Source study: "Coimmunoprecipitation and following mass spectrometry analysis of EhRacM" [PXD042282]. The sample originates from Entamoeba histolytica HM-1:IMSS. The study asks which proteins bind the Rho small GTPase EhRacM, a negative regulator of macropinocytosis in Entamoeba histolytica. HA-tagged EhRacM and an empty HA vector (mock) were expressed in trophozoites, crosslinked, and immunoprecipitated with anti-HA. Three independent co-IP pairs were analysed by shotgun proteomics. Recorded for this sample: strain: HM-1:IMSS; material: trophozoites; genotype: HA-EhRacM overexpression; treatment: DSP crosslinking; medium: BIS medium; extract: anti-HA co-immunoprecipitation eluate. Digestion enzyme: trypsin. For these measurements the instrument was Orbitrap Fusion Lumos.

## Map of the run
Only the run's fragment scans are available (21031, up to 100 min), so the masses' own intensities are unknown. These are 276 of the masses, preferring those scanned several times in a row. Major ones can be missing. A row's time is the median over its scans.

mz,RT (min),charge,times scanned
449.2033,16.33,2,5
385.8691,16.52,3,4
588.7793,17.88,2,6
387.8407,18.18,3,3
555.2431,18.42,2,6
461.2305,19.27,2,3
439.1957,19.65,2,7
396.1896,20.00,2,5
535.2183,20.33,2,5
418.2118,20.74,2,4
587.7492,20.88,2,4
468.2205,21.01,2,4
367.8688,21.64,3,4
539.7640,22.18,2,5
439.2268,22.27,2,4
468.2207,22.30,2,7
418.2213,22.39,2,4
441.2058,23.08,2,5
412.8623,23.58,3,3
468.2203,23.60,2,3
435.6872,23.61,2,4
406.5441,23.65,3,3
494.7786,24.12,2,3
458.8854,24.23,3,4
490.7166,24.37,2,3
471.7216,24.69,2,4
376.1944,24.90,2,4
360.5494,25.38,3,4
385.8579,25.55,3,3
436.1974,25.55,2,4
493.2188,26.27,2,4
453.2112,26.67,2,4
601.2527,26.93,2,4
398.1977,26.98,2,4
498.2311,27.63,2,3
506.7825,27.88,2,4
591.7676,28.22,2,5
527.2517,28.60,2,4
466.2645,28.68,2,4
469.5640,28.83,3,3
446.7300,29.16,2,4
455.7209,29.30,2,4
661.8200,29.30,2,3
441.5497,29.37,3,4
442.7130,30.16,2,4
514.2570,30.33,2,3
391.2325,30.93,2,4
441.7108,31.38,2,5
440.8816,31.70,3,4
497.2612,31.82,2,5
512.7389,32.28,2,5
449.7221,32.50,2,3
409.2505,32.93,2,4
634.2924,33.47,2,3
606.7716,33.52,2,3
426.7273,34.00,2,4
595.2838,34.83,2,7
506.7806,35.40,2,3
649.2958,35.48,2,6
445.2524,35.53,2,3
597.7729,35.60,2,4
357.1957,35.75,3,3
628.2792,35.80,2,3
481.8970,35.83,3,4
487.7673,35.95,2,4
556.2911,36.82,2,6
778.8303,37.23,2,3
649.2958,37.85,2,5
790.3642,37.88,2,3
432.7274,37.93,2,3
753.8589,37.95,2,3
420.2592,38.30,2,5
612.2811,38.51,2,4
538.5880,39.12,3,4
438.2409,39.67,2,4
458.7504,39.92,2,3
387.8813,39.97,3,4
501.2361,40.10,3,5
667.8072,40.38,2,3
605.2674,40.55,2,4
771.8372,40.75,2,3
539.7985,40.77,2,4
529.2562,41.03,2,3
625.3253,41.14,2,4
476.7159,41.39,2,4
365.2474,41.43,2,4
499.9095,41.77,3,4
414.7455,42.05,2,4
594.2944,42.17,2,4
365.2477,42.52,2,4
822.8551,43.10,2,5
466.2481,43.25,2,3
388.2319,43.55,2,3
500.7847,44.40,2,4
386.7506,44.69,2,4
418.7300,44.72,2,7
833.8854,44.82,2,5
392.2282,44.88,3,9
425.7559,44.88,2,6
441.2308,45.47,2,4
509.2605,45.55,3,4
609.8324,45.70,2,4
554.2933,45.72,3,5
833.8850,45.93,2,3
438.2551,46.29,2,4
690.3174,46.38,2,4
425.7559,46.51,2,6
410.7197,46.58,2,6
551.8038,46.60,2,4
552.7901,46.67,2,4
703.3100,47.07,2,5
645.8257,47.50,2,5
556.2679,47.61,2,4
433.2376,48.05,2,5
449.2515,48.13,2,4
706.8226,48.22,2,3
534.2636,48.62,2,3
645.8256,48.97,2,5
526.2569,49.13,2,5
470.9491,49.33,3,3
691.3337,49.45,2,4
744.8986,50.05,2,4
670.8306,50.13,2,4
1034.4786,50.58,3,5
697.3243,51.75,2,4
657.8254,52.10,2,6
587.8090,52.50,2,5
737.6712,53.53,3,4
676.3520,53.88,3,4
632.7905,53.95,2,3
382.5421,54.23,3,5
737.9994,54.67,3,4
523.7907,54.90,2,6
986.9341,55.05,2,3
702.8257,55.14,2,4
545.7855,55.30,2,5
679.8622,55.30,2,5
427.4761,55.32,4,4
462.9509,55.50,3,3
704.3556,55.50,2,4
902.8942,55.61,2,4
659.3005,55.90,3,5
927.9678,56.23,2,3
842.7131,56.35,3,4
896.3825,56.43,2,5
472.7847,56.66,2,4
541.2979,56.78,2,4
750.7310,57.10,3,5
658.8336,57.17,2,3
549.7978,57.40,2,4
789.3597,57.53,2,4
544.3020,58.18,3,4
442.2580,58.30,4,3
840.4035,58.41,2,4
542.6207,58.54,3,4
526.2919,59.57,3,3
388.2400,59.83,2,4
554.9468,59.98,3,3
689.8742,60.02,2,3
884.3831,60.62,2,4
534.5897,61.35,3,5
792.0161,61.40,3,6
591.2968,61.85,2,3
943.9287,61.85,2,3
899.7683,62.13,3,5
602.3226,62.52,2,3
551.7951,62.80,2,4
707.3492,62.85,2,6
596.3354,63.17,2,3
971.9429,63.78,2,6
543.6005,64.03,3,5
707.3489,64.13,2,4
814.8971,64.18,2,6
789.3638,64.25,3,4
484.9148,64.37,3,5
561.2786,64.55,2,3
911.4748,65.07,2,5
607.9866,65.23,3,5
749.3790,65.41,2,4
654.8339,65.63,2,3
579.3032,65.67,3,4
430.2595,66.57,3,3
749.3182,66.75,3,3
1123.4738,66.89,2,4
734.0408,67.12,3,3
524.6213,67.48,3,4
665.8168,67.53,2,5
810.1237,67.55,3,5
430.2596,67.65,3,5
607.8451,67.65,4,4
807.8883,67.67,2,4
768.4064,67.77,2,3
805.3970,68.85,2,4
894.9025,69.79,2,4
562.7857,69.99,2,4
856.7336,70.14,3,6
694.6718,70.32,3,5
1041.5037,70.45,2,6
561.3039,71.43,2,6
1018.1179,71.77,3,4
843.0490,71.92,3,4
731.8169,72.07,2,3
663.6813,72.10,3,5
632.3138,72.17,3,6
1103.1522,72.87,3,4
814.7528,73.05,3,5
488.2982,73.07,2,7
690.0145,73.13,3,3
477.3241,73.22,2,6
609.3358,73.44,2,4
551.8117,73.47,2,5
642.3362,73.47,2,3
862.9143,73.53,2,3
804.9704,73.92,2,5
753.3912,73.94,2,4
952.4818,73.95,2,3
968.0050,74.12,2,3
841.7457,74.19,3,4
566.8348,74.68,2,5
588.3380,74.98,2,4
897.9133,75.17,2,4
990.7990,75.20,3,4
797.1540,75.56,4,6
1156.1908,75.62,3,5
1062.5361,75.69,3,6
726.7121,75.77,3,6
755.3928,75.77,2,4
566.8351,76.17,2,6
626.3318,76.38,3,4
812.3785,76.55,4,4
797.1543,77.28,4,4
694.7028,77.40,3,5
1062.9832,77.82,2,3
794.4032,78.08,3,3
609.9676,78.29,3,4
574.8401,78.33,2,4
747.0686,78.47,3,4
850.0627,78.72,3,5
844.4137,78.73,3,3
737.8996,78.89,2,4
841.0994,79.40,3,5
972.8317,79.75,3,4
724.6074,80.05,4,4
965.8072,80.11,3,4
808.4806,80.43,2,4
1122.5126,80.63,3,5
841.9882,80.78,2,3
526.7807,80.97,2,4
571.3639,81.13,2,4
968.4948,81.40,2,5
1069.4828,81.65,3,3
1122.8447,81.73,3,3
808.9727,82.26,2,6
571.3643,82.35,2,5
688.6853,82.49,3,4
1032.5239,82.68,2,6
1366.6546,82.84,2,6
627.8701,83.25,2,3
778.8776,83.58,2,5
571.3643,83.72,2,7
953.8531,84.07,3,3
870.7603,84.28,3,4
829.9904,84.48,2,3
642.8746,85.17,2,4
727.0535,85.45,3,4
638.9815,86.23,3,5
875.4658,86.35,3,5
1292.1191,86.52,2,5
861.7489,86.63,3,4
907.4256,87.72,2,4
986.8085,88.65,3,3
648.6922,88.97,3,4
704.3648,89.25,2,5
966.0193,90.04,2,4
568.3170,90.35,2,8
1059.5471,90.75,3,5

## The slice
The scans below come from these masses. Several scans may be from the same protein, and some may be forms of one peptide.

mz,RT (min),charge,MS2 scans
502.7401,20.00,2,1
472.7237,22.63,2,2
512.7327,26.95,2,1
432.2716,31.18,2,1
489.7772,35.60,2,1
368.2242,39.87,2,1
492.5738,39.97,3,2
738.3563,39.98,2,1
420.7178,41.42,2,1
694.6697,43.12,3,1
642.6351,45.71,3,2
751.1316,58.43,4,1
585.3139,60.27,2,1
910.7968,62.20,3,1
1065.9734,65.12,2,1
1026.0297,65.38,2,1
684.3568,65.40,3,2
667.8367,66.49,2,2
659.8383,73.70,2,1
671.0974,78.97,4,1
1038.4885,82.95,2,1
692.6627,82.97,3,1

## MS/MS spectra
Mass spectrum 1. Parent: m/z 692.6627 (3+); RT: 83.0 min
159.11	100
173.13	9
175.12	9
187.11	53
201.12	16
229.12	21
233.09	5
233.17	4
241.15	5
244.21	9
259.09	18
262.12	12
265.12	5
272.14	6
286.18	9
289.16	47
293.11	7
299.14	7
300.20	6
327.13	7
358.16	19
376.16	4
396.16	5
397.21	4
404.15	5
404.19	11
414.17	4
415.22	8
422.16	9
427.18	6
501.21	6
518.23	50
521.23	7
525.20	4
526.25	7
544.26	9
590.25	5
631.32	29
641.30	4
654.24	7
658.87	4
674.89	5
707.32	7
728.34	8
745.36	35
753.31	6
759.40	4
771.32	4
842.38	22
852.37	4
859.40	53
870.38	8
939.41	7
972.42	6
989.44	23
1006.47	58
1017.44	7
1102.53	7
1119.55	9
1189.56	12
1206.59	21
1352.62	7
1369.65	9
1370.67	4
Fragment annotation: 175.12 y1, 289.16 y2, 404.19 y3, 518.23 y4, 631.32 y5, 745.36 y6, 859.40 y7, 1006.47 y8, 1119.55 y9, 1206.59 y10, 1369.65 y11, 187.11 b2, 286.18 b3, 415.22 b4, 544.26 b5, 707.32 b6, 272.14 y2-NH3, 501.21 y4-NH3, 728.34 y6-NH3, 842.38 y7-NH3, 989.44 y8-NH3, 1102.53 y9-NH3, 1189.56 y10-NH3, 1352.62 y11-NH3, 397.21 b4-H2O, 526.25 b5-H2O, 852.37 b7-H2O, 939.41 b8-H2O, 159.11 a2, 173.13 int. SI-CO, 201.12 int. SI, 229.12 int. VE, 259.09 int. EE, 262.12 int. FN, 265.12 int. EY-CO, 293.11 int. EY, 299.14 int. YY-CO, 327.13 int. YY, 358.16 int. VEE, 376.16 int. FNN, 396.16 int. YYS-H2O, 404.15 int. EEY-H2O, 414.17 int. YYS, 422.16 int. EEY, 521.23 int. VEEY
Best match: SVVEEYYSIFNNLNDNR (high)

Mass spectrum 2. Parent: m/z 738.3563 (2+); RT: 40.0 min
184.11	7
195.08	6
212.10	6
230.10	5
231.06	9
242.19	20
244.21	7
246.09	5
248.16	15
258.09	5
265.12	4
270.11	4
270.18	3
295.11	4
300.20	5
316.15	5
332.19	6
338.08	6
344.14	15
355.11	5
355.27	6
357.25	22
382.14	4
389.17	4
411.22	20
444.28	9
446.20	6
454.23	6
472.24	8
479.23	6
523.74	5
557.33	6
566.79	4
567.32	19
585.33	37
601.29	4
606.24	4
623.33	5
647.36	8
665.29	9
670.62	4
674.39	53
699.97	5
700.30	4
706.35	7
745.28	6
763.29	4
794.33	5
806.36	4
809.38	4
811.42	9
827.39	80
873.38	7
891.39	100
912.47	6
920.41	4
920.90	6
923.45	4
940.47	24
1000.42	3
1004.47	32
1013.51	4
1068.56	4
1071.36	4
Fragment annotation: 332.19 y3, 479.23 y4, 665.29 y6, 794.33 y7, 891.39 y8, 446.20 y8++, 1004.47 y9, 566.79 y10++, 623.33 y11++, 231.06 b2, 344.14 b3, 472.24 b4, 585.33 b5, 811.42 b7, 601.29 y6-CH4SO, 827.39 y8-CH4SO, 873.38 y8-H2O, 940.47 y9-CH4SO, 1068.56 y10-CH4SO, 454.23 b4-H2O, 567.32 b5-H2O, 316.15 a3, 557.33 a5, 706.35 precursor-CH4SO++, 242.19 int. LK, 355.27 int. LKL
Best match: DDLKLPEGEM(+15.99)GQK (high)

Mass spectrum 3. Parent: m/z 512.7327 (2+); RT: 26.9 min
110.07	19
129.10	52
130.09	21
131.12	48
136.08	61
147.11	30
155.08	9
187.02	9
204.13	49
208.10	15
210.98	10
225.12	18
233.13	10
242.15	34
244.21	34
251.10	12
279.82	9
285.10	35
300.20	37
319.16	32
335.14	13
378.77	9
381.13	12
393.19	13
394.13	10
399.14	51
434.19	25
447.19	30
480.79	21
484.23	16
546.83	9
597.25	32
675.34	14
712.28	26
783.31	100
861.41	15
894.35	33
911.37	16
Fragment annotation: 147.11 y1, 204.13 y2, 319.16 y3, 434.19 y4, 597.25 y5, 712.28 y6, 783.31 y7, 911.37 y8, 242.15 b2, 129.10 y1-H2O, 130.09 y1-NH3, 894.35 y8-NH3, 447.19 y8-H2O++, 225.12 b2-NH3, 394.13 int. DYD, 136.08 imm. Y
Best match: IQADYDDGK (high)

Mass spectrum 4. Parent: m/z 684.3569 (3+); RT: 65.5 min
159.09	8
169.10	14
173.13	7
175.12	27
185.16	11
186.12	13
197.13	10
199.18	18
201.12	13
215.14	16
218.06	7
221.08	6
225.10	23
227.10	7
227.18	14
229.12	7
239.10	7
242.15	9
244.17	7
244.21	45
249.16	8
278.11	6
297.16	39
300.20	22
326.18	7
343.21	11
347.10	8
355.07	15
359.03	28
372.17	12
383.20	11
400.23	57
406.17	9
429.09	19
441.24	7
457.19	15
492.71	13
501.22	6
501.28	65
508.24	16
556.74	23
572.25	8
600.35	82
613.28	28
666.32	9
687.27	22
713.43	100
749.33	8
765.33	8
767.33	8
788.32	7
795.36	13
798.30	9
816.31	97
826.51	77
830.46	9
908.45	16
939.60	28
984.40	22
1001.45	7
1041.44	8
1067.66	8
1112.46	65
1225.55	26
Fragment annotation: 175.12 y1, 343.21 y3, 400.23 y4, 501.28 y5, 600.35 y6, 713.43 y7, 826.51 y8, 939.60 y9, 1067.66 y10, 225.10 b2, 372.17 b3, 572.25 b5, 687.27 b6, 816.31 b7, 457.19 b8++, 984.40 b9, 492.71 b9++, 1112.46 b10, 556.74 b10++, 1225.55 b11, 613.28 b11++, 326.18 y3-NH3, 383.20 y4-NH3, 798.30 b7-H2O, 788.32 a7, 169.10 int. PA, 173.13 int. VT-CO, 199.18 int. II-CO, 201.12 int. VT, 227.10 int. EP, 227.18 int. II, 242.15 int. QI, 297.16 int. PAQ
Best match: SHFAEDEPAQIILVTGPAR (high)

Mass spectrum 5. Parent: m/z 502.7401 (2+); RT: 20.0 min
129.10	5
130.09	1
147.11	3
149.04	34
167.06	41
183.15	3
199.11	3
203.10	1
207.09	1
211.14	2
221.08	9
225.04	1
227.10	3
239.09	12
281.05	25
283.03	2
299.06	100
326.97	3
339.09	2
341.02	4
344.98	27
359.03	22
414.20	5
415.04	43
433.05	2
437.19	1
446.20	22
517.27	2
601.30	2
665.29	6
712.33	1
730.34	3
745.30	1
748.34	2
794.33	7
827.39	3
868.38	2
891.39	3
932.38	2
Relative to scan 2, this peptide measures about 471.23 Da lighter. Shared peaks include scan 2's y6, y7, y8 and y8++.
Fragment annotation: 147.11 y1, 665.29 y6, 794.33 y7, 891.39 y8, 446.20 y8++, 211.14 b2, 129.10 y1-H2O, 130.09 y1-NH3, 601.30 y6-CH4SO, 730.34 y7-CH4SO, 827.39 y8-CH4SO, 414.20 y8-CH4SO++, 437.19 y8-H2O++, 183.15 a2
Best match: LPEGEM(+15.99)GQK (fairly high)

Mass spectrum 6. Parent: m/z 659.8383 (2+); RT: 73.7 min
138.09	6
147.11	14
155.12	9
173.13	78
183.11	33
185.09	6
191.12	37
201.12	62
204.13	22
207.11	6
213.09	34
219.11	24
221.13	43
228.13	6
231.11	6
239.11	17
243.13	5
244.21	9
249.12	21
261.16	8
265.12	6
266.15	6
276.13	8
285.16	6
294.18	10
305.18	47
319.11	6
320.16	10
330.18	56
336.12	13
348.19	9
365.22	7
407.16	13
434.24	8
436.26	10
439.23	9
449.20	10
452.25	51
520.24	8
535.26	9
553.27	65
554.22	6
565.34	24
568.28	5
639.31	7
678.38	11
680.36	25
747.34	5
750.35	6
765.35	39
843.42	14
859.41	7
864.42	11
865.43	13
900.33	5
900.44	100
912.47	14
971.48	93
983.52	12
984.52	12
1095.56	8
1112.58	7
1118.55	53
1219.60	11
Fragment annotation: 147.11 y1, 204.13 y2, 305.18 y3, 452.25 y4, 565.34 y5, 680.36 y6, 843.42 y7, 900.44 y8, 971.48 y9, 1118.55 y10, 1219.60 y11, 201.12 b2, 348.19 b3, 639.31 b6, 434.24 y4-H2O, 183.11 b2-H2O, 330.18 b3-H2O, 173.13 a2, 191.12 int. FA-CO, 219.11 int. FA, 221.13 int. TF-CO, 231.11 int. TF-H2O, 249.12 int. TF, 261.16 int. IF, 276.13 int. FAG, 320.16 int. TFA, 336.12 int. GYD, 407.16 int. AGYD, 449.20 int. GYDI
Best match: VTFAGYDIFTGK (high)
Probably mixed in: HTSLNPDVQASFLEAAFK/3 at m/z 659.00, with 239.11 b2, 294.18 y2, 365.22 y3, 436.26 y4, 439.23 b4, 553.27 b5, 678.38 y6, 765.35 b7, 864.42 b8, 983.52 y9

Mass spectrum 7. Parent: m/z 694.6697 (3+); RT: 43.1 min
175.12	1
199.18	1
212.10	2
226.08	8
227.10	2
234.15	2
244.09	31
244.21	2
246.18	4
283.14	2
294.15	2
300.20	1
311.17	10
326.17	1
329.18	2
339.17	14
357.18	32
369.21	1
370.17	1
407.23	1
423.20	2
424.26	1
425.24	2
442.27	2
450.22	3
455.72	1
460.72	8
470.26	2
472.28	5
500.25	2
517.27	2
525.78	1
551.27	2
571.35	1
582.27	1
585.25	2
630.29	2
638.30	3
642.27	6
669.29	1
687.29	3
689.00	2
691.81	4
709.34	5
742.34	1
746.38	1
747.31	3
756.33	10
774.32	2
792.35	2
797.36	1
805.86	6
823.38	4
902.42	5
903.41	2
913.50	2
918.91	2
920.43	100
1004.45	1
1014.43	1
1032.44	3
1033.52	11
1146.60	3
Fragment annotation: 246.18 y2, 472.28 y4, 571.35 y5, 913.50 y8, 525.78 y9++, 500.25 b4, 294.15 b5++, 747.31 b6, 1032.44 b9, 585.25 b10++, 642.27 b11++, 691.81 b12++, 756.33 b13++, 805.86 b14++, 918.91 b16++, 517.27 y9-NH3++, 1014.43 b9-H2O, 797.36 b14-NH3++, 1004.45 a9, 689.00 precursor-NH3+++, 326.17 int. EVP, 423.20 int. PSTH, 425.24 int. VEVP
Best match: RLDDSC(+57.02)PSTHNVEVPEVK (high)
Probably mixed in: ENLLPNASTSESK/2 at m/z 695.35, with 234.15 y2, 244.09 b2, 357.18 b3, 450.22 y4, 470.26 b4, 551.27 y5, 638.30 y6, 709.34 y7, 823.38 y8, 920.43 y9, 1033.52 y10, 1146.60 y11

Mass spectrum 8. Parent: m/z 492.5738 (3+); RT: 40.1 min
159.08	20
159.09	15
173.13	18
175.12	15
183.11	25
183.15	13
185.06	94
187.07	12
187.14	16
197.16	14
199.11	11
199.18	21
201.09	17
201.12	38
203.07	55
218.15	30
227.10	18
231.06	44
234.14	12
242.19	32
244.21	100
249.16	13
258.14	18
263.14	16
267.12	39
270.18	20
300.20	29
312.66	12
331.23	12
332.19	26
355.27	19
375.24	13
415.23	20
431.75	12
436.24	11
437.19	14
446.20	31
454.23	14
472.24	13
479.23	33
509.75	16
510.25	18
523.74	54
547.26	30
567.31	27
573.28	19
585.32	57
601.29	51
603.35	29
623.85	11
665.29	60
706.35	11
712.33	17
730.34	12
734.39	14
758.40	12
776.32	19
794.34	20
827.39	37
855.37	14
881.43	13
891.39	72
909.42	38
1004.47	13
Same neutral mass as scan 2, at another charge and at about the same time. The peaks in common include scan 2's b5, y3, y4, y6, y7, y8, y8++ and y9.
Fragment annotation: 332.19 y3, 479.23 y4, 665.29 y6, 794.34 y7, 891.39 y8, 446.20 y8++, 1004.47 y9, 231.06 b2, 472.24 b4, 585.32 b5, 258.14 y2-NH3, 415.23 y4-CH4SO, 601.29 y6-CH4SO, 730.34 y7-CH4SO, 776.32 y7-H2O, 827.39 y8-CH4SO, 437.19 y8-H2O++, 454.23 b4-H2O, 567.31 b5-H2O, 203.07 a2, 355.27 int. LKL
Best match: DDLKLPEGEM(+15.99)GQK (high)

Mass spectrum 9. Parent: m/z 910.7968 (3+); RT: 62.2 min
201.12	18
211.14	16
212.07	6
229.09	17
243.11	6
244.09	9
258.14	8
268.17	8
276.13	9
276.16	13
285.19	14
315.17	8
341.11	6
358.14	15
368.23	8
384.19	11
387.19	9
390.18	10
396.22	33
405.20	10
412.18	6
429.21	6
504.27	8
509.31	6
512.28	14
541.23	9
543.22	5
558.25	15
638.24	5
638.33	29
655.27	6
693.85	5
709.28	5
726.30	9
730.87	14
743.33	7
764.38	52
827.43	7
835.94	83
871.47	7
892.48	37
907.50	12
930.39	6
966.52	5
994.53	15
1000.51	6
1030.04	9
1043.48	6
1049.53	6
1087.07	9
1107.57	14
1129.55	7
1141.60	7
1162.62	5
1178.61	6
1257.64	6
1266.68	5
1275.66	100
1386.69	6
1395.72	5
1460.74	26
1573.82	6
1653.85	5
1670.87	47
Fragment annotation: 276.16 y2, 405.20 y3, 504.27 y4, 764.38 y6, 892.48 y7, 1107.57 y9, 1178.61 y10, 1275.66 y11, 638.33 y11++, 1460.74 y13, 730.87 y13++, 1573.82 y14, 1670.87 y15, 835.94 y15++, 994.53 y18++, 1030.04 y19++, 1087.07 y20++, 201.12 b2, 315.17 b3, 429.21 b4, 558.25 b5, 743.33 b7, 258.14 y2-H2O, 387.19 y3-H2O, 1257.64 y11-H2O, 1386.69 y12-NH3, 693.85 y12-NH3++, 1653.85 y15-NH3, 827.43 y15-NH3++, 412.18 b4-NH3, 541.23 b5-NH3, 655.27 b6-NH3, 726.30 b7-NH3, 930.39 b9-NH3, 1043.48 b10-NH3, 211.14 int. LP, 229.09 int. NN, 243.11 int. NAG, 244.09 int. NE, 268.17 int. PIG, 276.13 int. AGF, 358.14 int. NNE, 384.19 int. QPAS, 390.18 int. NAGF, 396.22 int. PIGQ, 512.28 int. PASQK
Best match: SLNNENAGFLPIGQPASQKPYVEEK (high)

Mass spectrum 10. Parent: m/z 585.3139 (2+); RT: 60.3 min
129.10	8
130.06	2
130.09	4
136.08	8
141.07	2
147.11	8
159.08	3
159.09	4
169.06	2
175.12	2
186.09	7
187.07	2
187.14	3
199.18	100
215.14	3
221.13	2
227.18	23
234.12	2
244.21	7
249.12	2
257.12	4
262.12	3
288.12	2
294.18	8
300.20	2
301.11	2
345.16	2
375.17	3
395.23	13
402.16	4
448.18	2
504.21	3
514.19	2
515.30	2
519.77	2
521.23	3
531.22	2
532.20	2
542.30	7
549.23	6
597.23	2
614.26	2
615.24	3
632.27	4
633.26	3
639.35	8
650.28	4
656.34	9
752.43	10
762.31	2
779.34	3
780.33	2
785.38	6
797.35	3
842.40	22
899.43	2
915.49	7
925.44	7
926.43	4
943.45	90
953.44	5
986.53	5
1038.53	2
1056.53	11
Fragment annotation: 147.11 y1, 294.18 y2, 395.23 y3, 542.30 y4, 656.34 y5, 785.38 y6, 842.40 y7, 943.45 y8, 1056.53 y9, 227.18 b2, 129.10 y1-H2O, 130.09 y1-NH3, 925.44 y8-H2O, 926.43 y8-NH3, 1038.53 y9-H2O, 519.77 y9-H2O++, 199.18 a2, 141.07 int. TG-H2O, 159.08 int. TG, 169.06 int. GE-H2O, 187.07 int. GE, 187.14 int. IT-CO, 215.14 int. IT, 221.13 int. FT-CO, 234.12 int. NF-CO, 249.12 int. FT, 262.12 int. NF, 288.12 int. TGE, 301.11 int. GEN, 402.16 int. TGEN, 448.18 int. GENF
Best match: IITGENFTFK (high)

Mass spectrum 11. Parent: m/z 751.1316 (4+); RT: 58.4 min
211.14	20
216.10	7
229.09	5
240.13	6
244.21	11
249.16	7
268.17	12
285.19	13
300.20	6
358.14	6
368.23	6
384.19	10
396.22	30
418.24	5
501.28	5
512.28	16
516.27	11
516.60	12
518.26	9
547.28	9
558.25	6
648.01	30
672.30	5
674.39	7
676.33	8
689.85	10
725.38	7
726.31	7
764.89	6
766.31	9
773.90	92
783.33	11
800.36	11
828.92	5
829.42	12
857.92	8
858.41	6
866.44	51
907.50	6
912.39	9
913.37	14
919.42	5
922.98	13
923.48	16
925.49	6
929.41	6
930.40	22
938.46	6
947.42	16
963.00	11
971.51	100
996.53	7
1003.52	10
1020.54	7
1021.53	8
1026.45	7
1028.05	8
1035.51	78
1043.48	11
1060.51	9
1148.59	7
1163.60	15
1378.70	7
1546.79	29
Relative to scan 9, the neutral mass is about 271.13 Da heavier. Shared peaks include scan 9's b5. Moved by the same mass: that scan's y2 to 547.28 (y4 here), y3 to 676.33 (y5 here), y6 to 1035.51 (y8 here), y7 to 1163.60 (y9 here), y9 to 1378.70 (y11 here).
Fragment annotation: 418.24 y3, 547.28 y4, 676.33 y5, 938.46 y7, 1035.51 y8, 518.26 y8++, 1163.60 y9, 1378.70 y11, 689.85 y11++, 1546.79 y13, 773.90 y13++, 516.27 y13+++, 866.44 y15++, 922.98 y16++, 971.51 y17++, 648.01 y17+++, 1028.05 y18++, 558.25 b5, 672.30 b6, 800.36 b8, 947.42 b9, 1060.51 b10, 764.89 y13-H2O++, 828.92 y14-H2O++, 829.42 y14-NH3++, 857.92 y15-NH3++, 963.00 y17-NH3++, 726.31 b7-NH3, 783.33 b8-NH3, 929.41 b9-H2O, 930.40 b9-NH3, 1043.48 b10-NH3, 919.42 a9, 211.14 int. LP, 216.10 int. SQ, 229.09 int. NN, 268.17 int. PIG, 358.14 int. NNE, 384.19 int. QPAS, 396.22 int. PIGQ, 512.28 int. PASQK, 516.60 y13+++ isotope, 923.48 y16++ isotope
Best match: SLNNENAGFLPIGQPASQKPYVEEKDR (high)

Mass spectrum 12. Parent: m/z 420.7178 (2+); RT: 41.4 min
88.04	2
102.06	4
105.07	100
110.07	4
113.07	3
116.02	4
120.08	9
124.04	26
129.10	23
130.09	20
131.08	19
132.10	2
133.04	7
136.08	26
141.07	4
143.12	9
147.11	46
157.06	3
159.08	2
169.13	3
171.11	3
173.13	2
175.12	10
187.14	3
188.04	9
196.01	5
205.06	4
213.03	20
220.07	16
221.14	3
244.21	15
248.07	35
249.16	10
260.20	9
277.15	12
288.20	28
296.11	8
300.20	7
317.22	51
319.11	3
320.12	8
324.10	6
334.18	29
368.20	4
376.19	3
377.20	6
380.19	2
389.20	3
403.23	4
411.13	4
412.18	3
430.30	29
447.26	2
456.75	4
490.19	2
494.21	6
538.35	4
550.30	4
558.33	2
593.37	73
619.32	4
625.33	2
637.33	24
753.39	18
Fragment annotation: 147.11 y1, 260.20 y2, 317.22 y3, 430.30 y4, 593.37 y5, 753.39 y6, 377.20 y6++, 248.07 b2, 411.13 b3, 129.10 y1-H2O, 130.09 y1-NH3, 220.07 a2, 143.12 int. IG-CO, 171.11 int. IG, 249.16 int. YI-CO, 277.15 int. YI, 296.11 int. C(+57.02)Y-CO, 324.10 int. C(+57.02)Y, 334.18 int. YIG, 447.26 int. YIGI, 494.21 int. C(+57.02)YIG, 133.04 imm. C(cam), 136.08 imm. Y
Best match: SC(+57.02)YIGIK (high)

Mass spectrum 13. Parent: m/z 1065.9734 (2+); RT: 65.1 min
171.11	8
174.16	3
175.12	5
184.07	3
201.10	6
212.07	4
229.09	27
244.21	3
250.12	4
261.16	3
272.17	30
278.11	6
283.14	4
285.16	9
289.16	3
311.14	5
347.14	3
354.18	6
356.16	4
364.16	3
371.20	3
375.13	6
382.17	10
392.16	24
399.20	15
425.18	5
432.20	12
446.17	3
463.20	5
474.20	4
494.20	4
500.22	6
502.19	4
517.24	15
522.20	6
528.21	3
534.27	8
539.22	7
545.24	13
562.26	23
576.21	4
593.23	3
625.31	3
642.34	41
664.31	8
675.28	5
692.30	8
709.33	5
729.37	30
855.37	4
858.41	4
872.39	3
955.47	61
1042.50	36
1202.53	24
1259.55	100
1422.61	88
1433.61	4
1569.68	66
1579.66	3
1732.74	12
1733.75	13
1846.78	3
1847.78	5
Fragment annotation: 175.12 y1, 272.17 y2, 432.20 y3, 642.34 y5, 729.37 y6, 858.41 y7, 955.47 y8, 1042.50 y9, 1202.53 y10, 1259.55 y11, 1422.61 y12, 1569.68 y13, 1732.74 y14, 1846.78 y15, 171.11 b2, 285.16 b3, 399.20 b4, 562.26 b5, 709.33 b6, 872.39 b7, 625.31 y5-NH3, 382.17 b4-NH3, 545.24 b5-NH3, 692.30 b6-NH3, 855.37 b7-NH3, 371.20 a4, 534.27 a5, 201.10 int. NN-CO, 229.09 int. NN, 250.12 int. NY-CO, 278.11 int. NY, 283.14 int. YF-CO, 311.14 int. YF, 392.16 int. NNY, 425.18 int. NYF, 474.20 int. YFY, 539.22 int. NNYF, 1733.75 y14 isotope, 1847.78 y15 isotope
Best match: AVNNYFYGC(+57.02)SPESPLC(+57.02)PR (high)

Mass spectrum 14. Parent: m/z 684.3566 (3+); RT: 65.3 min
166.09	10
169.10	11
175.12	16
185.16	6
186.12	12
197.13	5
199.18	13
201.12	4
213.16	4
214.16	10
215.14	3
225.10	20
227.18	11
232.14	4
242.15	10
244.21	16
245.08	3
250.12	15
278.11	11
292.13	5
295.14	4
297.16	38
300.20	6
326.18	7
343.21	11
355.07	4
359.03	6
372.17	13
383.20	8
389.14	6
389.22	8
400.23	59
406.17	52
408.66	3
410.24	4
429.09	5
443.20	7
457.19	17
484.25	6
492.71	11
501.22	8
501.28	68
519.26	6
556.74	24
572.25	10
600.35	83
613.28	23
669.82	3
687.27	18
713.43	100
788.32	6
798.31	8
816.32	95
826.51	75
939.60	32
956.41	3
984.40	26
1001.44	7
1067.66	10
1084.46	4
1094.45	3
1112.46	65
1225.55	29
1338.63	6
Same precursor as scan 4 and at about the same time. Recurring here: that scan's y3, y4, y5, y6, y7, y8, y9 and y10.
Fragment annotation: 175.12 y1, 343.21 y3, 400.23 y4, 501.28 y5, 600.35 y6, 713.43 y7, 826.51 y8, 939.60 y9, 1067.66 y10, 225.10 b2, 372.17 b3, 443.20 b4, 572.25 b5, 687.27 b6, 816.32 b7, 408.66 b7++, 457.19 b8++, 984.40 b9, 492.71 b9++, 1112.46 b10, 556.74 b10++, 1225.55 b11, 613.28 b11++, 1338.63 b12, 669.82 b12++, 326.18 y3-NH3, 383.20 y4-NH3, 484.25 y5-NH3, 798.31 b7-H2O, 1094.45 b10-H2O, 788.32 a7, 956.41 a9, 1084.46 a10, 169.10 int. PA, 185.16 int. LV-CO, 199.18 int. II-CO, 201.12 int. VT, 213.16 int. LV, 214.16 int. QI-CO, 227.18 int. II, 242.15 int. QI, 245.08 int. ED, 297.16 int. PAQ, 410.24 int. PAQI
Best match: SHFAEDEPAQIILVTGPAR (high)

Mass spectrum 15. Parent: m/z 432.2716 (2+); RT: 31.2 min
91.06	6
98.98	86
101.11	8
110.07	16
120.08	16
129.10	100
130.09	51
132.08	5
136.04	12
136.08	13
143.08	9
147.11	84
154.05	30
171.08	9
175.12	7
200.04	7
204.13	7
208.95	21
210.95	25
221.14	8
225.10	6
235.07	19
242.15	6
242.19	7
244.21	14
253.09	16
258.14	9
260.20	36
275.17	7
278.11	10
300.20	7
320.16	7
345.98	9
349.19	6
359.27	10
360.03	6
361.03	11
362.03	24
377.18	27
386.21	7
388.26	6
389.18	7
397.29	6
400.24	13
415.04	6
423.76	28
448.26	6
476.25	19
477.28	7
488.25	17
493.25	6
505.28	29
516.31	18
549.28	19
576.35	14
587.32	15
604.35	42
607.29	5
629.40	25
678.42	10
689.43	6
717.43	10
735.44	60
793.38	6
Fragment annotation: 147.11 y1, 260.20 y2, 359.27 y3, 678.42 y6, 735.44 y7, 505.28 b5, 604.35 b6, 717.43 b7, 129.10 y1-H2O, 130.09 y1-NH3, 242.19 y2-H2O, 389.18 b4-NH3, 488.25 b5-NH3, 587.32 b6-NH3, 101.11 a1, 477.28 a5, 576.35 a6, 689.43 a7, 423.76 precursor-NH3++, 278.11 int. GGY, 320.16 int. GYV, 377.18 int. GGYV, 136.08 imm. Y
Best match: KGGYVVIK (high)

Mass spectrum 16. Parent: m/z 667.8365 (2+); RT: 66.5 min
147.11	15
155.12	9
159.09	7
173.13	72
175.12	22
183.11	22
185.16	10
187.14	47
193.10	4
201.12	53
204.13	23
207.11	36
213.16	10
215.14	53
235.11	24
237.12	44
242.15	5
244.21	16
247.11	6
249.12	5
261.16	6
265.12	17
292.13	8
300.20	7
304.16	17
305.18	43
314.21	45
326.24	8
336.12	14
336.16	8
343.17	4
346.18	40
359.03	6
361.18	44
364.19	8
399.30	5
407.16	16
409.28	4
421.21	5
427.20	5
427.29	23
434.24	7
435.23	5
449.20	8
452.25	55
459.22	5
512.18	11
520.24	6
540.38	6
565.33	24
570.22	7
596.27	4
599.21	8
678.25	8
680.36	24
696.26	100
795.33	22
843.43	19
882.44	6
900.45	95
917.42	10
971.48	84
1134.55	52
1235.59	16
Fragment annotation: 147.11 y1, 204.13 y2, 305.18 y3, 452.25 y4, 565.33 y5, 680.36 y6, 843.43 y7, 900.45 y8, 971.48 y9, 1134.55 y10, 1235.59 y11, 201.12 b2, 364.19 b3, 435.23 b4, 434.24 y4-H2O, 882.44 y8-H2O, 183.11 b2-H2O, 346.18 b3-H2O, 173.13 a2, 207.11 int. YA-CO, 235.11 int. YA, 237.12 int. TY-CO, 247.11 int. TY-H2O, 249.12 int. FT, 265.12 int. TY, 292.13 int. YAG, 336.12 int. GYD, 336.16 int. TYA, 407.16 int. AGYD, 449.20 int. GYDI
Best match: VTYAGYDIFTGK (high)

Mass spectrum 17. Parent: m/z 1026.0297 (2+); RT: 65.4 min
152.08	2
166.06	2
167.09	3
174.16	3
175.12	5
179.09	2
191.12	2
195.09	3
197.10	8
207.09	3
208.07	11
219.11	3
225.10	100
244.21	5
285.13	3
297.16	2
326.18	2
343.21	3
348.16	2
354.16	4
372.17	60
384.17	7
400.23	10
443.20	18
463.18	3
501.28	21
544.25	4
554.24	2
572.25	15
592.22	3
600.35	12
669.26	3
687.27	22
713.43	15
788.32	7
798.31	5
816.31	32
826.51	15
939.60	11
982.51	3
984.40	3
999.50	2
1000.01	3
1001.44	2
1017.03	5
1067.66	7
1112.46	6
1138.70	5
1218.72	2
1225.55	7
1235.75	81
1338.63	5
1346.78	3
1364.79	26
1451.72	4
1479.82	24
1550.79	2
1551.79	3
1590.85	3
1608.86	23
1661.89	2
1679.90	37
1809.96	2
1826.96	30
Same neutral mass as scan 14, in a different charge state and at about the same time. Recurring here: that scan's y3, y4, y5, y6, y7, y8, y9 and y10.
Fragment annotation: 175.12 y1, 343.21 y3, 400.23 y4, 501.28 y5, 600.35 y6, 713.43 y7, 826.51 y8, 939.60 y9, 1067.66 y10, 1138.70 y11, 1235.75 y12, 1364.79 y13, 1479.82 y14, 1608.86 y15, 1679.90 y16, 1826.96 y17, 982.51 y18++, 225.10 b2, 372.17 b3, 443.20 b4, 572.25 b5, 687.27 b6, 816.31 b7, 984.40 b9, 1112.46 b10, 1225.55 b11, 1338.63 b12, 1451.72 b13, 1550.79 b14, 326.18 y3-NH3, 1218.72 y12-NH3, 1346.78 y13-H2O, 1590.85 y15-H2O, 1661.89 y16-H2O, 207.09 b2-H2O, 354.16 b3-H2O, 554.24 b5-H2O, 669.26 b6-H2O, 798.31 b7-H2O, 197.10 a2, 544.25 a5, 788.32 a7, 1017.03 precursor-H2O++, 191.12 int. FA-CO, 219.11 int. FA, 285.13 int. HF, 297.16 int. PAQ, 348.16 int. FAE, 463.18 int. FAED, 1551.79 b14 isotope
Best match: SHFAEDEPAQIILVTGPAR (high)

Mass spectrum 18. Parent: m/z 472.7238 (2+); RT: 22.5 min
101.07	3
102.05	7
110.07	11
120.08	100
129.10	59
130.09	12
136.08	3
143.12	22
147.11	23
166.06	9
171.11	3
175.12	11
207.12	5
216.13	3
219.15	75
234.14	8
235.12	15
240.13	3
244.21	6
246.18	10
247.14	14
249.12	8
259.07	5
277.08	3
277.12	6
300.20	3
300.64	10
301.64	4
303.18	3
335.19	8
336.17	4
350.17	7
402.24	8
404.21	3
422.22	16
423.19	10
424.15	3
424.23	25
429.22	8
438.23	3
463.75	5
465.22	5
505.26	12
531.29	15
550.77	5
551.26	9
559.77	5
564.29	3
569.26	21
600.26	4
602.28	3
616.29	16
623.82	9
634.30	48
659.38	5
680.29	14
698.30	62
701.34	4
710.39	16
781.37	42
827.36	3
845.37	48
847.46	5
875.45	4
Fragment annotation: 147.11 y1, 234.14 y2, 335.19 y3, 422.22 y4, 569.26 y5, 698.30 y6, 845.37 y7, 423.19 y7++, 247.14 b2, 129.10 y1-H2O, 130.09 y1-NH3, 216.13 y2-H2O, 404.21 y4-H2O, 505.26 y5-CH4SO, 634.30 y6-CH4SO, 680.29 y6-H2O, 781.37 y7-CH4SO, 827.36 y7-H2O, 219.15 a2, 249.12 int. FE-CO, 259.07 int. EM(+15.99)-H2O, 277.08 int. EM(+15.99), 277.12 int. FE, 424.15 int. FEM(+15.99), 102.05 imm. E, 120.08 imm. F
Best match: VFEM(+15.99)STSK (high)

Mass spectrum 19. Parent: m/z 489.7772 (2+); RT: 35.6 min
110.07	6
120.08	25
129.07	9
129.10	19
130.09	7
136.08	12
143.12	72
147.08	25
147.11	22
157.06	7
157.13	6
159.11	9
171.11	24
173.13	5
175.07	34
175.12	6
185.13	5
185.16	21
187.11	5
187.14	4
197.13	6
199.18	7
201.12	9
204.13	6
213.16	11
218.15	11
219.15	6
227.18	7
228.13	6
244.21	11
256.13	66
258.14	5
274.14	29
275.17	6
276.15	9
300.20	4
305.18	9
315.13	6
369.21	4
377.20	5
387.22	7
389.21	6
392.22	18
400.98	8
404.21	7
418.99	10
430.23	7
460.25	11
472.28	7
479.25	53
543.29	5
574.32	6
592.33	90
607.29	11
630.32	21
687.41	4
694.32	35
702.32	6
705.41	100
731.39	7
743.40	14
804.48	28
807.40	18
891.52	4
Fragment annotation: 147.11 y1, 218.15 y2, 305.18 y3, 392.22 y4, 479.25 y5, 592.33 y6, 705.41 y7, 804.48 y8, 891.52 y9, 175.07 b2, 274.14 b3, 387.22 b4, 129.10 y1-H2O, 130.09 y1-NH3, 201.12 y2-NH3, 574.32 y6-H2O, 687.41 y7-H2O, 157.06 b2-H2O, 256.13 b3-H2O, 369.21 b4-H2O, 147.08 a2, 159.11 int. SV-CO, 185.16 int. VL-CO, 187.11 int. SV, 199.18 int. LL-CO, 213.16 int. VL, 227.18 int. LL
Best match: SSVLLSSSAK (high)
Probably mixed in: GILSM(+15.99)ANAGK/2 at m/z 489.26, with 171.11 b2, 204.13 y2, 275.17 y3, 389.21 y4, 460.25 y5, 607.29 y6, 694.32 y7, 807.40 y8

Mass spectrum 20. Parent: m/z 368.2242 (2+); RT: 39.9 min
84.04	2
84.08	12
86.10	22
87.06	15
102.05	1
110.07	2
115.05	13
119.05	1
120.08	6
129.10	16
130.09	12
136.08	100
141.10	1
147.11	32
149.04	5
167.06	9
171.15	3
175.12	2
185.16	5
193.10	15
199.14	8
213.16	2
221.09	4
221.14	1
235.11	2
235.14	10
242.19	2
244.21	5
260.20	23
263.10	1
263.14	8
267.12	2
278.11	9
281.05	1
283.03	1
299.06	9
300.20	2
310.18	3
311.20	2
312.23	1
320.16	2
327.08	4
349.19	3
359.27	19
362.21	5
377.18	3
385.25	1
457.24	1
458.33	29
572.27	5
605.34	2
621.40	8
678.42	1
Relative to scan 15, the neutral mass is about 128.09 Da lighter. Recurring here: scan 15's y1, y2, y3 and y6. Shifted by that mass: that scan's b5 to 377.18 (b4 here).
Fragment annotation: 147.11 y1, 260.20 y2, 359.27 y3, 458.33 y4, 621.40 y5, 311.20 y5++, 678.42 y6, 115.05 b2, 278.11 b3, 377.18 b4, 129.10 y1-H2O, 130.09 y1-NH3, 242.19 y2-H2O, 87.06 a2, 349.19 a4, 171.15 int. VV-CO, 185.16 int. VI-CO, 193.10 int. GY-CO, 199.14 int. VV, 213.16 int. VI, 221.09 int. GY, 235.14 int. YV-CO, 263.14 int. YV, 312.23 int. VVI, 320.16 int. GYV, 362.21 int. YVV, 84.08 imm. K-NH3, 86.10 imm. L/I, 136.08 imm. Y
Best match: GGYVVIK (high)

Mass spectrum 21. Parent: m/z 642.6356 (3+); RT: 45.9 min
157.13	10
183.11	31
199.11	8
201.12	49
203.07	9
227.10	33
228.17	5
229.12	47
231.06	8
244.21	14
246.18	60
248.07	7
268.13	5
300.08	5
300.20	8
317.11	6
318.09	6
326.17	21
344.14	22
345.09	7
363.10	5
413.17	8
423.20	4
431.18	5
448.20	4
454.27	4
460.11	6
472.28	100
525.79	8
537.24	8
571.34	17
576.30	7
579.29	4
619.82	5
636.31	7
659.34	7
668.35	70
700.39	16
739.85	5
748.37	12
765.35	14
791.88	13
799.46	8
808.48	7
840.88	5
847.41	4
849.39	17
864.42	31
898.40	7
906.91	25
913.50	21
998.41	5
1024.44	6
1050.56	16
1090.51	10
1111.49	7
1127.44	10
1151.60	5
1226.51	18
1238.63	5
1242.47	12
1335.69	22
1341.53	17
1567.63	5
Against scan 7, this peptide measures about 156.10 Da lighter. The peaks in common include scan 7's y2, y4, y5, y8 and y9++. Moved by the same mass: scan 7's b4 to 344.14 (b3 here).
Fragment annotation: 246.18 y2, 472.28 y4, 571.34 y5, 700.39 y6, 799.46 y7, 913.50 y8, 1050.56 y9, 525.79 y9++, 1151.60 y10, 576.30 y10++, 1238.63 y11, 619.82 y11++, 1335.69 y12, 668.35 y12++, 748.37 y13++, 791.88 y14++, 849.39 y15++, 906.91 y16++, 229.12 b2, 344.14 b3, 431.18 b4, 1127.44 b10, 1226.51 b11, 228.17 y2-H2O, 454.27 y4-H2O, 659.34 y12-H2O++, 739.85 y13-NH3++, 840.88 y15-NH3++, 898.40 y16-NH3++, 413.17 b4-H2O, 201.12 a2, 199.11 int. PE-CO, 203.07 int. DS, 227.10 int. PE, 231.06 int. DD, 248.07 int. SC(+57.02), 300.08 int. DDS-H2O, 318.09 int. DDS, 326.17 int. EVP, 345.09 int. DSC(+57.02)-H2O, 363.10 int. DSC(+57.02), 423.20 int. PSTH, 537.24 int. PSTHN, 636.31 int. PSTHNV
Best match: LDDSC(+57.02)PSTHNVEVPEVK (high)

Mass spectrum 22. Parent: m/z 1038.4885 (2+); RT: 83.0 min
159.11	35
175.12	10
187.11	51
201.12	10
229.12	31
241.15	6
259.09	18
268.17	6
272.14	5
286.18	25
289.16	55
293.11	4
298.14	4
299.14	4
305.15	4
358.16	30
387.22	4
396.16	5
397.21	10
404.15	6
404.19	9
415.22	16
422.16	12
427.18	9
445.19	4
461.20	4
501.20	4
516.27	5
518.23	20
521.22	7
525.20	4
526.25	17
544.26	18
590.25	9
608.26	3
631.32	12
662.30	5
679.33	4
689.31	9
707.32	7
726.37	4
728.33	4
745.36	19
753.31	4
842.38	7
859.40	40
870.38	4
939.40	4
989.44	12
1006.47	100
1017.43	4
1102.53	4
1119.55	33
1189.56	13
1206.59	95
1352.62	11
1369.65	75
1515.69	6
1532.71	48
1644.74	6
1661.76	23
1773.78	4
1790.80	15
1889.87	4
The same neutral mass as scan 1, in a different charge state and at about the same time. The peaks in common include scan 1's y4, y5, y6, y7, y8, y9, y10 and y11.
Fragment annotation: 175.12 y1, 289.16 y2, 404.19 y3, 518.23 y4, 631.32 y5, 745.36 y6, 859.40 y7, 1006.47 y8, 1119.55 y9, 1206.59 y10, 1369.65 y11, 1532.71 y12, 1661.76 y13, 1790.80 y14, 1889.87 y15, 187.11 b2, 286.18 b3, 415.22 b4, 544.26 b5, 707.32 b6, 870.38 b7, 272.14 y2-NH3, 501.20 y4-NH3, 728.33 y6-NH3, 842.38 y7-NH3, 989.44 y8-NH3, 1102.53 y9-NH3, 1189.56 y10-NH3, 1352.62 y11-NH3, 1515.69 y12-NH3, 1644.74 y13-NH3, 1773.78 y14-NH3, 268.17 b3-H2O, 397.21 b4-H2O, 526.25 b5-H2O, 689.31 b6-H2O, 939.40 b8-H2O, 159.11 a2, 387.22 a4, 516.27 a5, 679.33 a6, 201.12 int. SI, 229.12 int. VE, 259.09 int. EE, 293.11 int. EY, 358.16 int. VEE, 404.15 int. EEY-H2O, 422.16 int. EEY, 521.22 int. VEEY
Best match: SVVEEYYSIFNNLNDNR (high)

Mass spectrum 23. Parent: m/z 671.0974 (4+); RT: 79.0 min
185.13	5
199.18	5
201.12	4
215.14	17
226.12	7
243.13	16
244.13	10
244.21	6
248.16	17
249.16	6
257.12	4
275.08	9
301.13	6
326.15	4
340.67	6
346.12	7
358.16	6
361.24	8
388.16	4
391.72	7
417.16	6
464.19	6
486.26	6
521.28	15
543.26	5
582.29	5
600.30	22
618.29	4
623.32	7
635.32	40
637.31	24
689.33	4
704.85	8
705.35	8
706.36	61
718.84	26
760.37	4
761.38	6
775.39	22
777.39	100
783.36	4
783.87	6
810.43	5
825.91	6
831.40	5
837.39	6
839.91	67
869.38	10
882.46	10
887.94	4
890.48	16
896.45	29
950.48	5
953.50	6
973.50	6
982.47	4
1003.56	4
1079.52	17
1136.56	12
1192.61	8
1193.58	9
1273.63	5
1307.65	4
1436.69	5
Fragment annotation: 248.16 y2, 361.24 y3, 521.28 y4, 635.32 y5, 706.36 y6, 777.39 y7, 890.48 y8, 1003.56 y9, 243.13 b2, 358.16 b3, 486.26 b4, 600.30 b5, 810.43 b7, 973.50 b8, 1136.56 b9, 1273.63 b10, 637.31 b10++, 1436.69 b11, 718.84 b11++, 775.39 b12++, 839.91 b13++, 896.45 b14++, 618.29 y5-NH3, 689.33 y6-NH3, 760.37 y7-NH3, 582.29 b5-H2O, 340.67 b6-NH3++, 831.40 b13-NH3++, 887.94 b14-NH3++, 215.14 a2, 185.13 int. LA, 244.13 int. DK, 257.12 int. AAN, 275.08 int. NC(+57.02), 301.13 int. YH, 346.12 int. ANC(+57.02), 388.16 int. NC(+57.02)L, 417.16 int. AANC(+57.02), 464.19 int. YYH, 543.26 int. HYIE, 837.39 int. PLYYHY
Best match: IEDKNPLYYHYIELLAANC(+57.02)LTK (high)

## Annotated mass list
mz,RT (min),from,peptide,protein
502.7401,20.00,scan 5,LPEGEM(+15.99)GQK,Eukaryotic translation initiation factor 5A (C4LVN8)
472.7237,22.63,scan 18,VFEM(+15.99)STSK,Eukaryotic translation initiation factor 5A (C4LVN8)
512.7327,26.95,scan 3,IQADYDDGK,Eukaryotic translation initiation factor 5A (C4LVN8)
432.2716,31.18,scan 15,KGGYVVIK,Eukaryotic translation initiation factor 5A (C4LVN8)
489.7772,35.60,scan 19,SSVLLSSSAK,"ATP/GTP-binding protein, putative (C4LYE5)"
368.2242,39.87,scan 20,GGYVVIK,Eukaryotic translation initiation factor 5A (C4LVN8)
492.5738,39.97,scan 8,DDLKLPEGEM(+15.99)GQK,Eukaryotic translation initiation factor 5A (C4LVN8)
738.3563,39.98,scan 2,DDLKLPEGEM(+15.99)GQK,Eukaryotic translation initiation factor 5A (C4LVN8)
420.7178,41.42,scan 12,SC(+57.02)YIGIK,"ATP/GTP-binding protein, putative (C4LYE5)"
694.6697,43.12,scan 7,RLDDSC(+57.02)PSTHNVEVPEVK,Eukaryotic translation initiation factor 5A (C4LVN8)
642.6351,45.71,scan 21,LDDSC(+57.02)PSTHNVEVPEVK,Eukaryotic translation initiation factor 5A (C4LVN8)
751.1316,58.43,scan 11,SLNNENAGFLPIGQPASQKPYVEEKDR,"ATP/GTP-binding protein, putative (C4LYE5)"
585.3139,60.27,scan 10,IITGENFTFK,"ATP/GTP-binding protein, putative (C4LYE5)"
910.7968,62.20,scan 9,SLNNENAGFLPIGQPASQKPYVEEK,"ATP/GTP-binding protein, putative (C4LYE5)"
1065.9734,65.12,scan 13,AVNNYFYGC(+57.02)SPESPLC(+57.02)PR,"ATP/GTP-binding protein, putative (C4LYE5)"
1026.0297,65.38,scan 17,SHFAEDEPAQIILVTGPAR,"ATP/GTP-binding protein, putative (C4LYE5)"
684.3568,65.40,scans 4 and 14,SHFAEDEPAQIILVTGPAR,"ATP/GTP-binding protein, putative (C4LYE5)"
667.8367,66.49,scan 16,VTYAGYDIFTGK,a variant or close relative of Eukaryotic translation initiation factor 5A (C4LVN8)
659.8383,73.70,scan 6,VTFAGYDIFTGK,Eukaryotic translation initiation factor 5A (C4LVN8)
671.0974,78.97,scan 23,IEDKNPLYYHYIELLAANC(+57.02)LTK,"ATP/GTP-binding protein, putative (C4LYE5)"
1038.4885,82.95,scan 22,SVVEEYYSIFNNLNDNR,"ATP/GTP-binding protein, putative (C4LYE5)"
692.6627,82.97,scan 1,SVVEEYYSIFNNLNDNR,"ATP/GTP-binding protein, putative (C4LYE5)"

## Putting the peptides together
- Scans 1, 4, 9, 10, 11, 12, 13, 14, 17, 19, 22 and 23: 9 peptides of ATP/GTP-binding protein, putative (EHI_008100, C4LYE5). These scans cover residues 21-30, 74-116, 187-208, 293-320 and 326-352 of its 429 residues.
- Scans 2, 3, 5, 6, 7, 8, 15, 16, 18, 20 and 21: 10 peptides of Eukaryotic translation initiation factor 5A (EHI_186480, C4LVN8) or of its close relatives.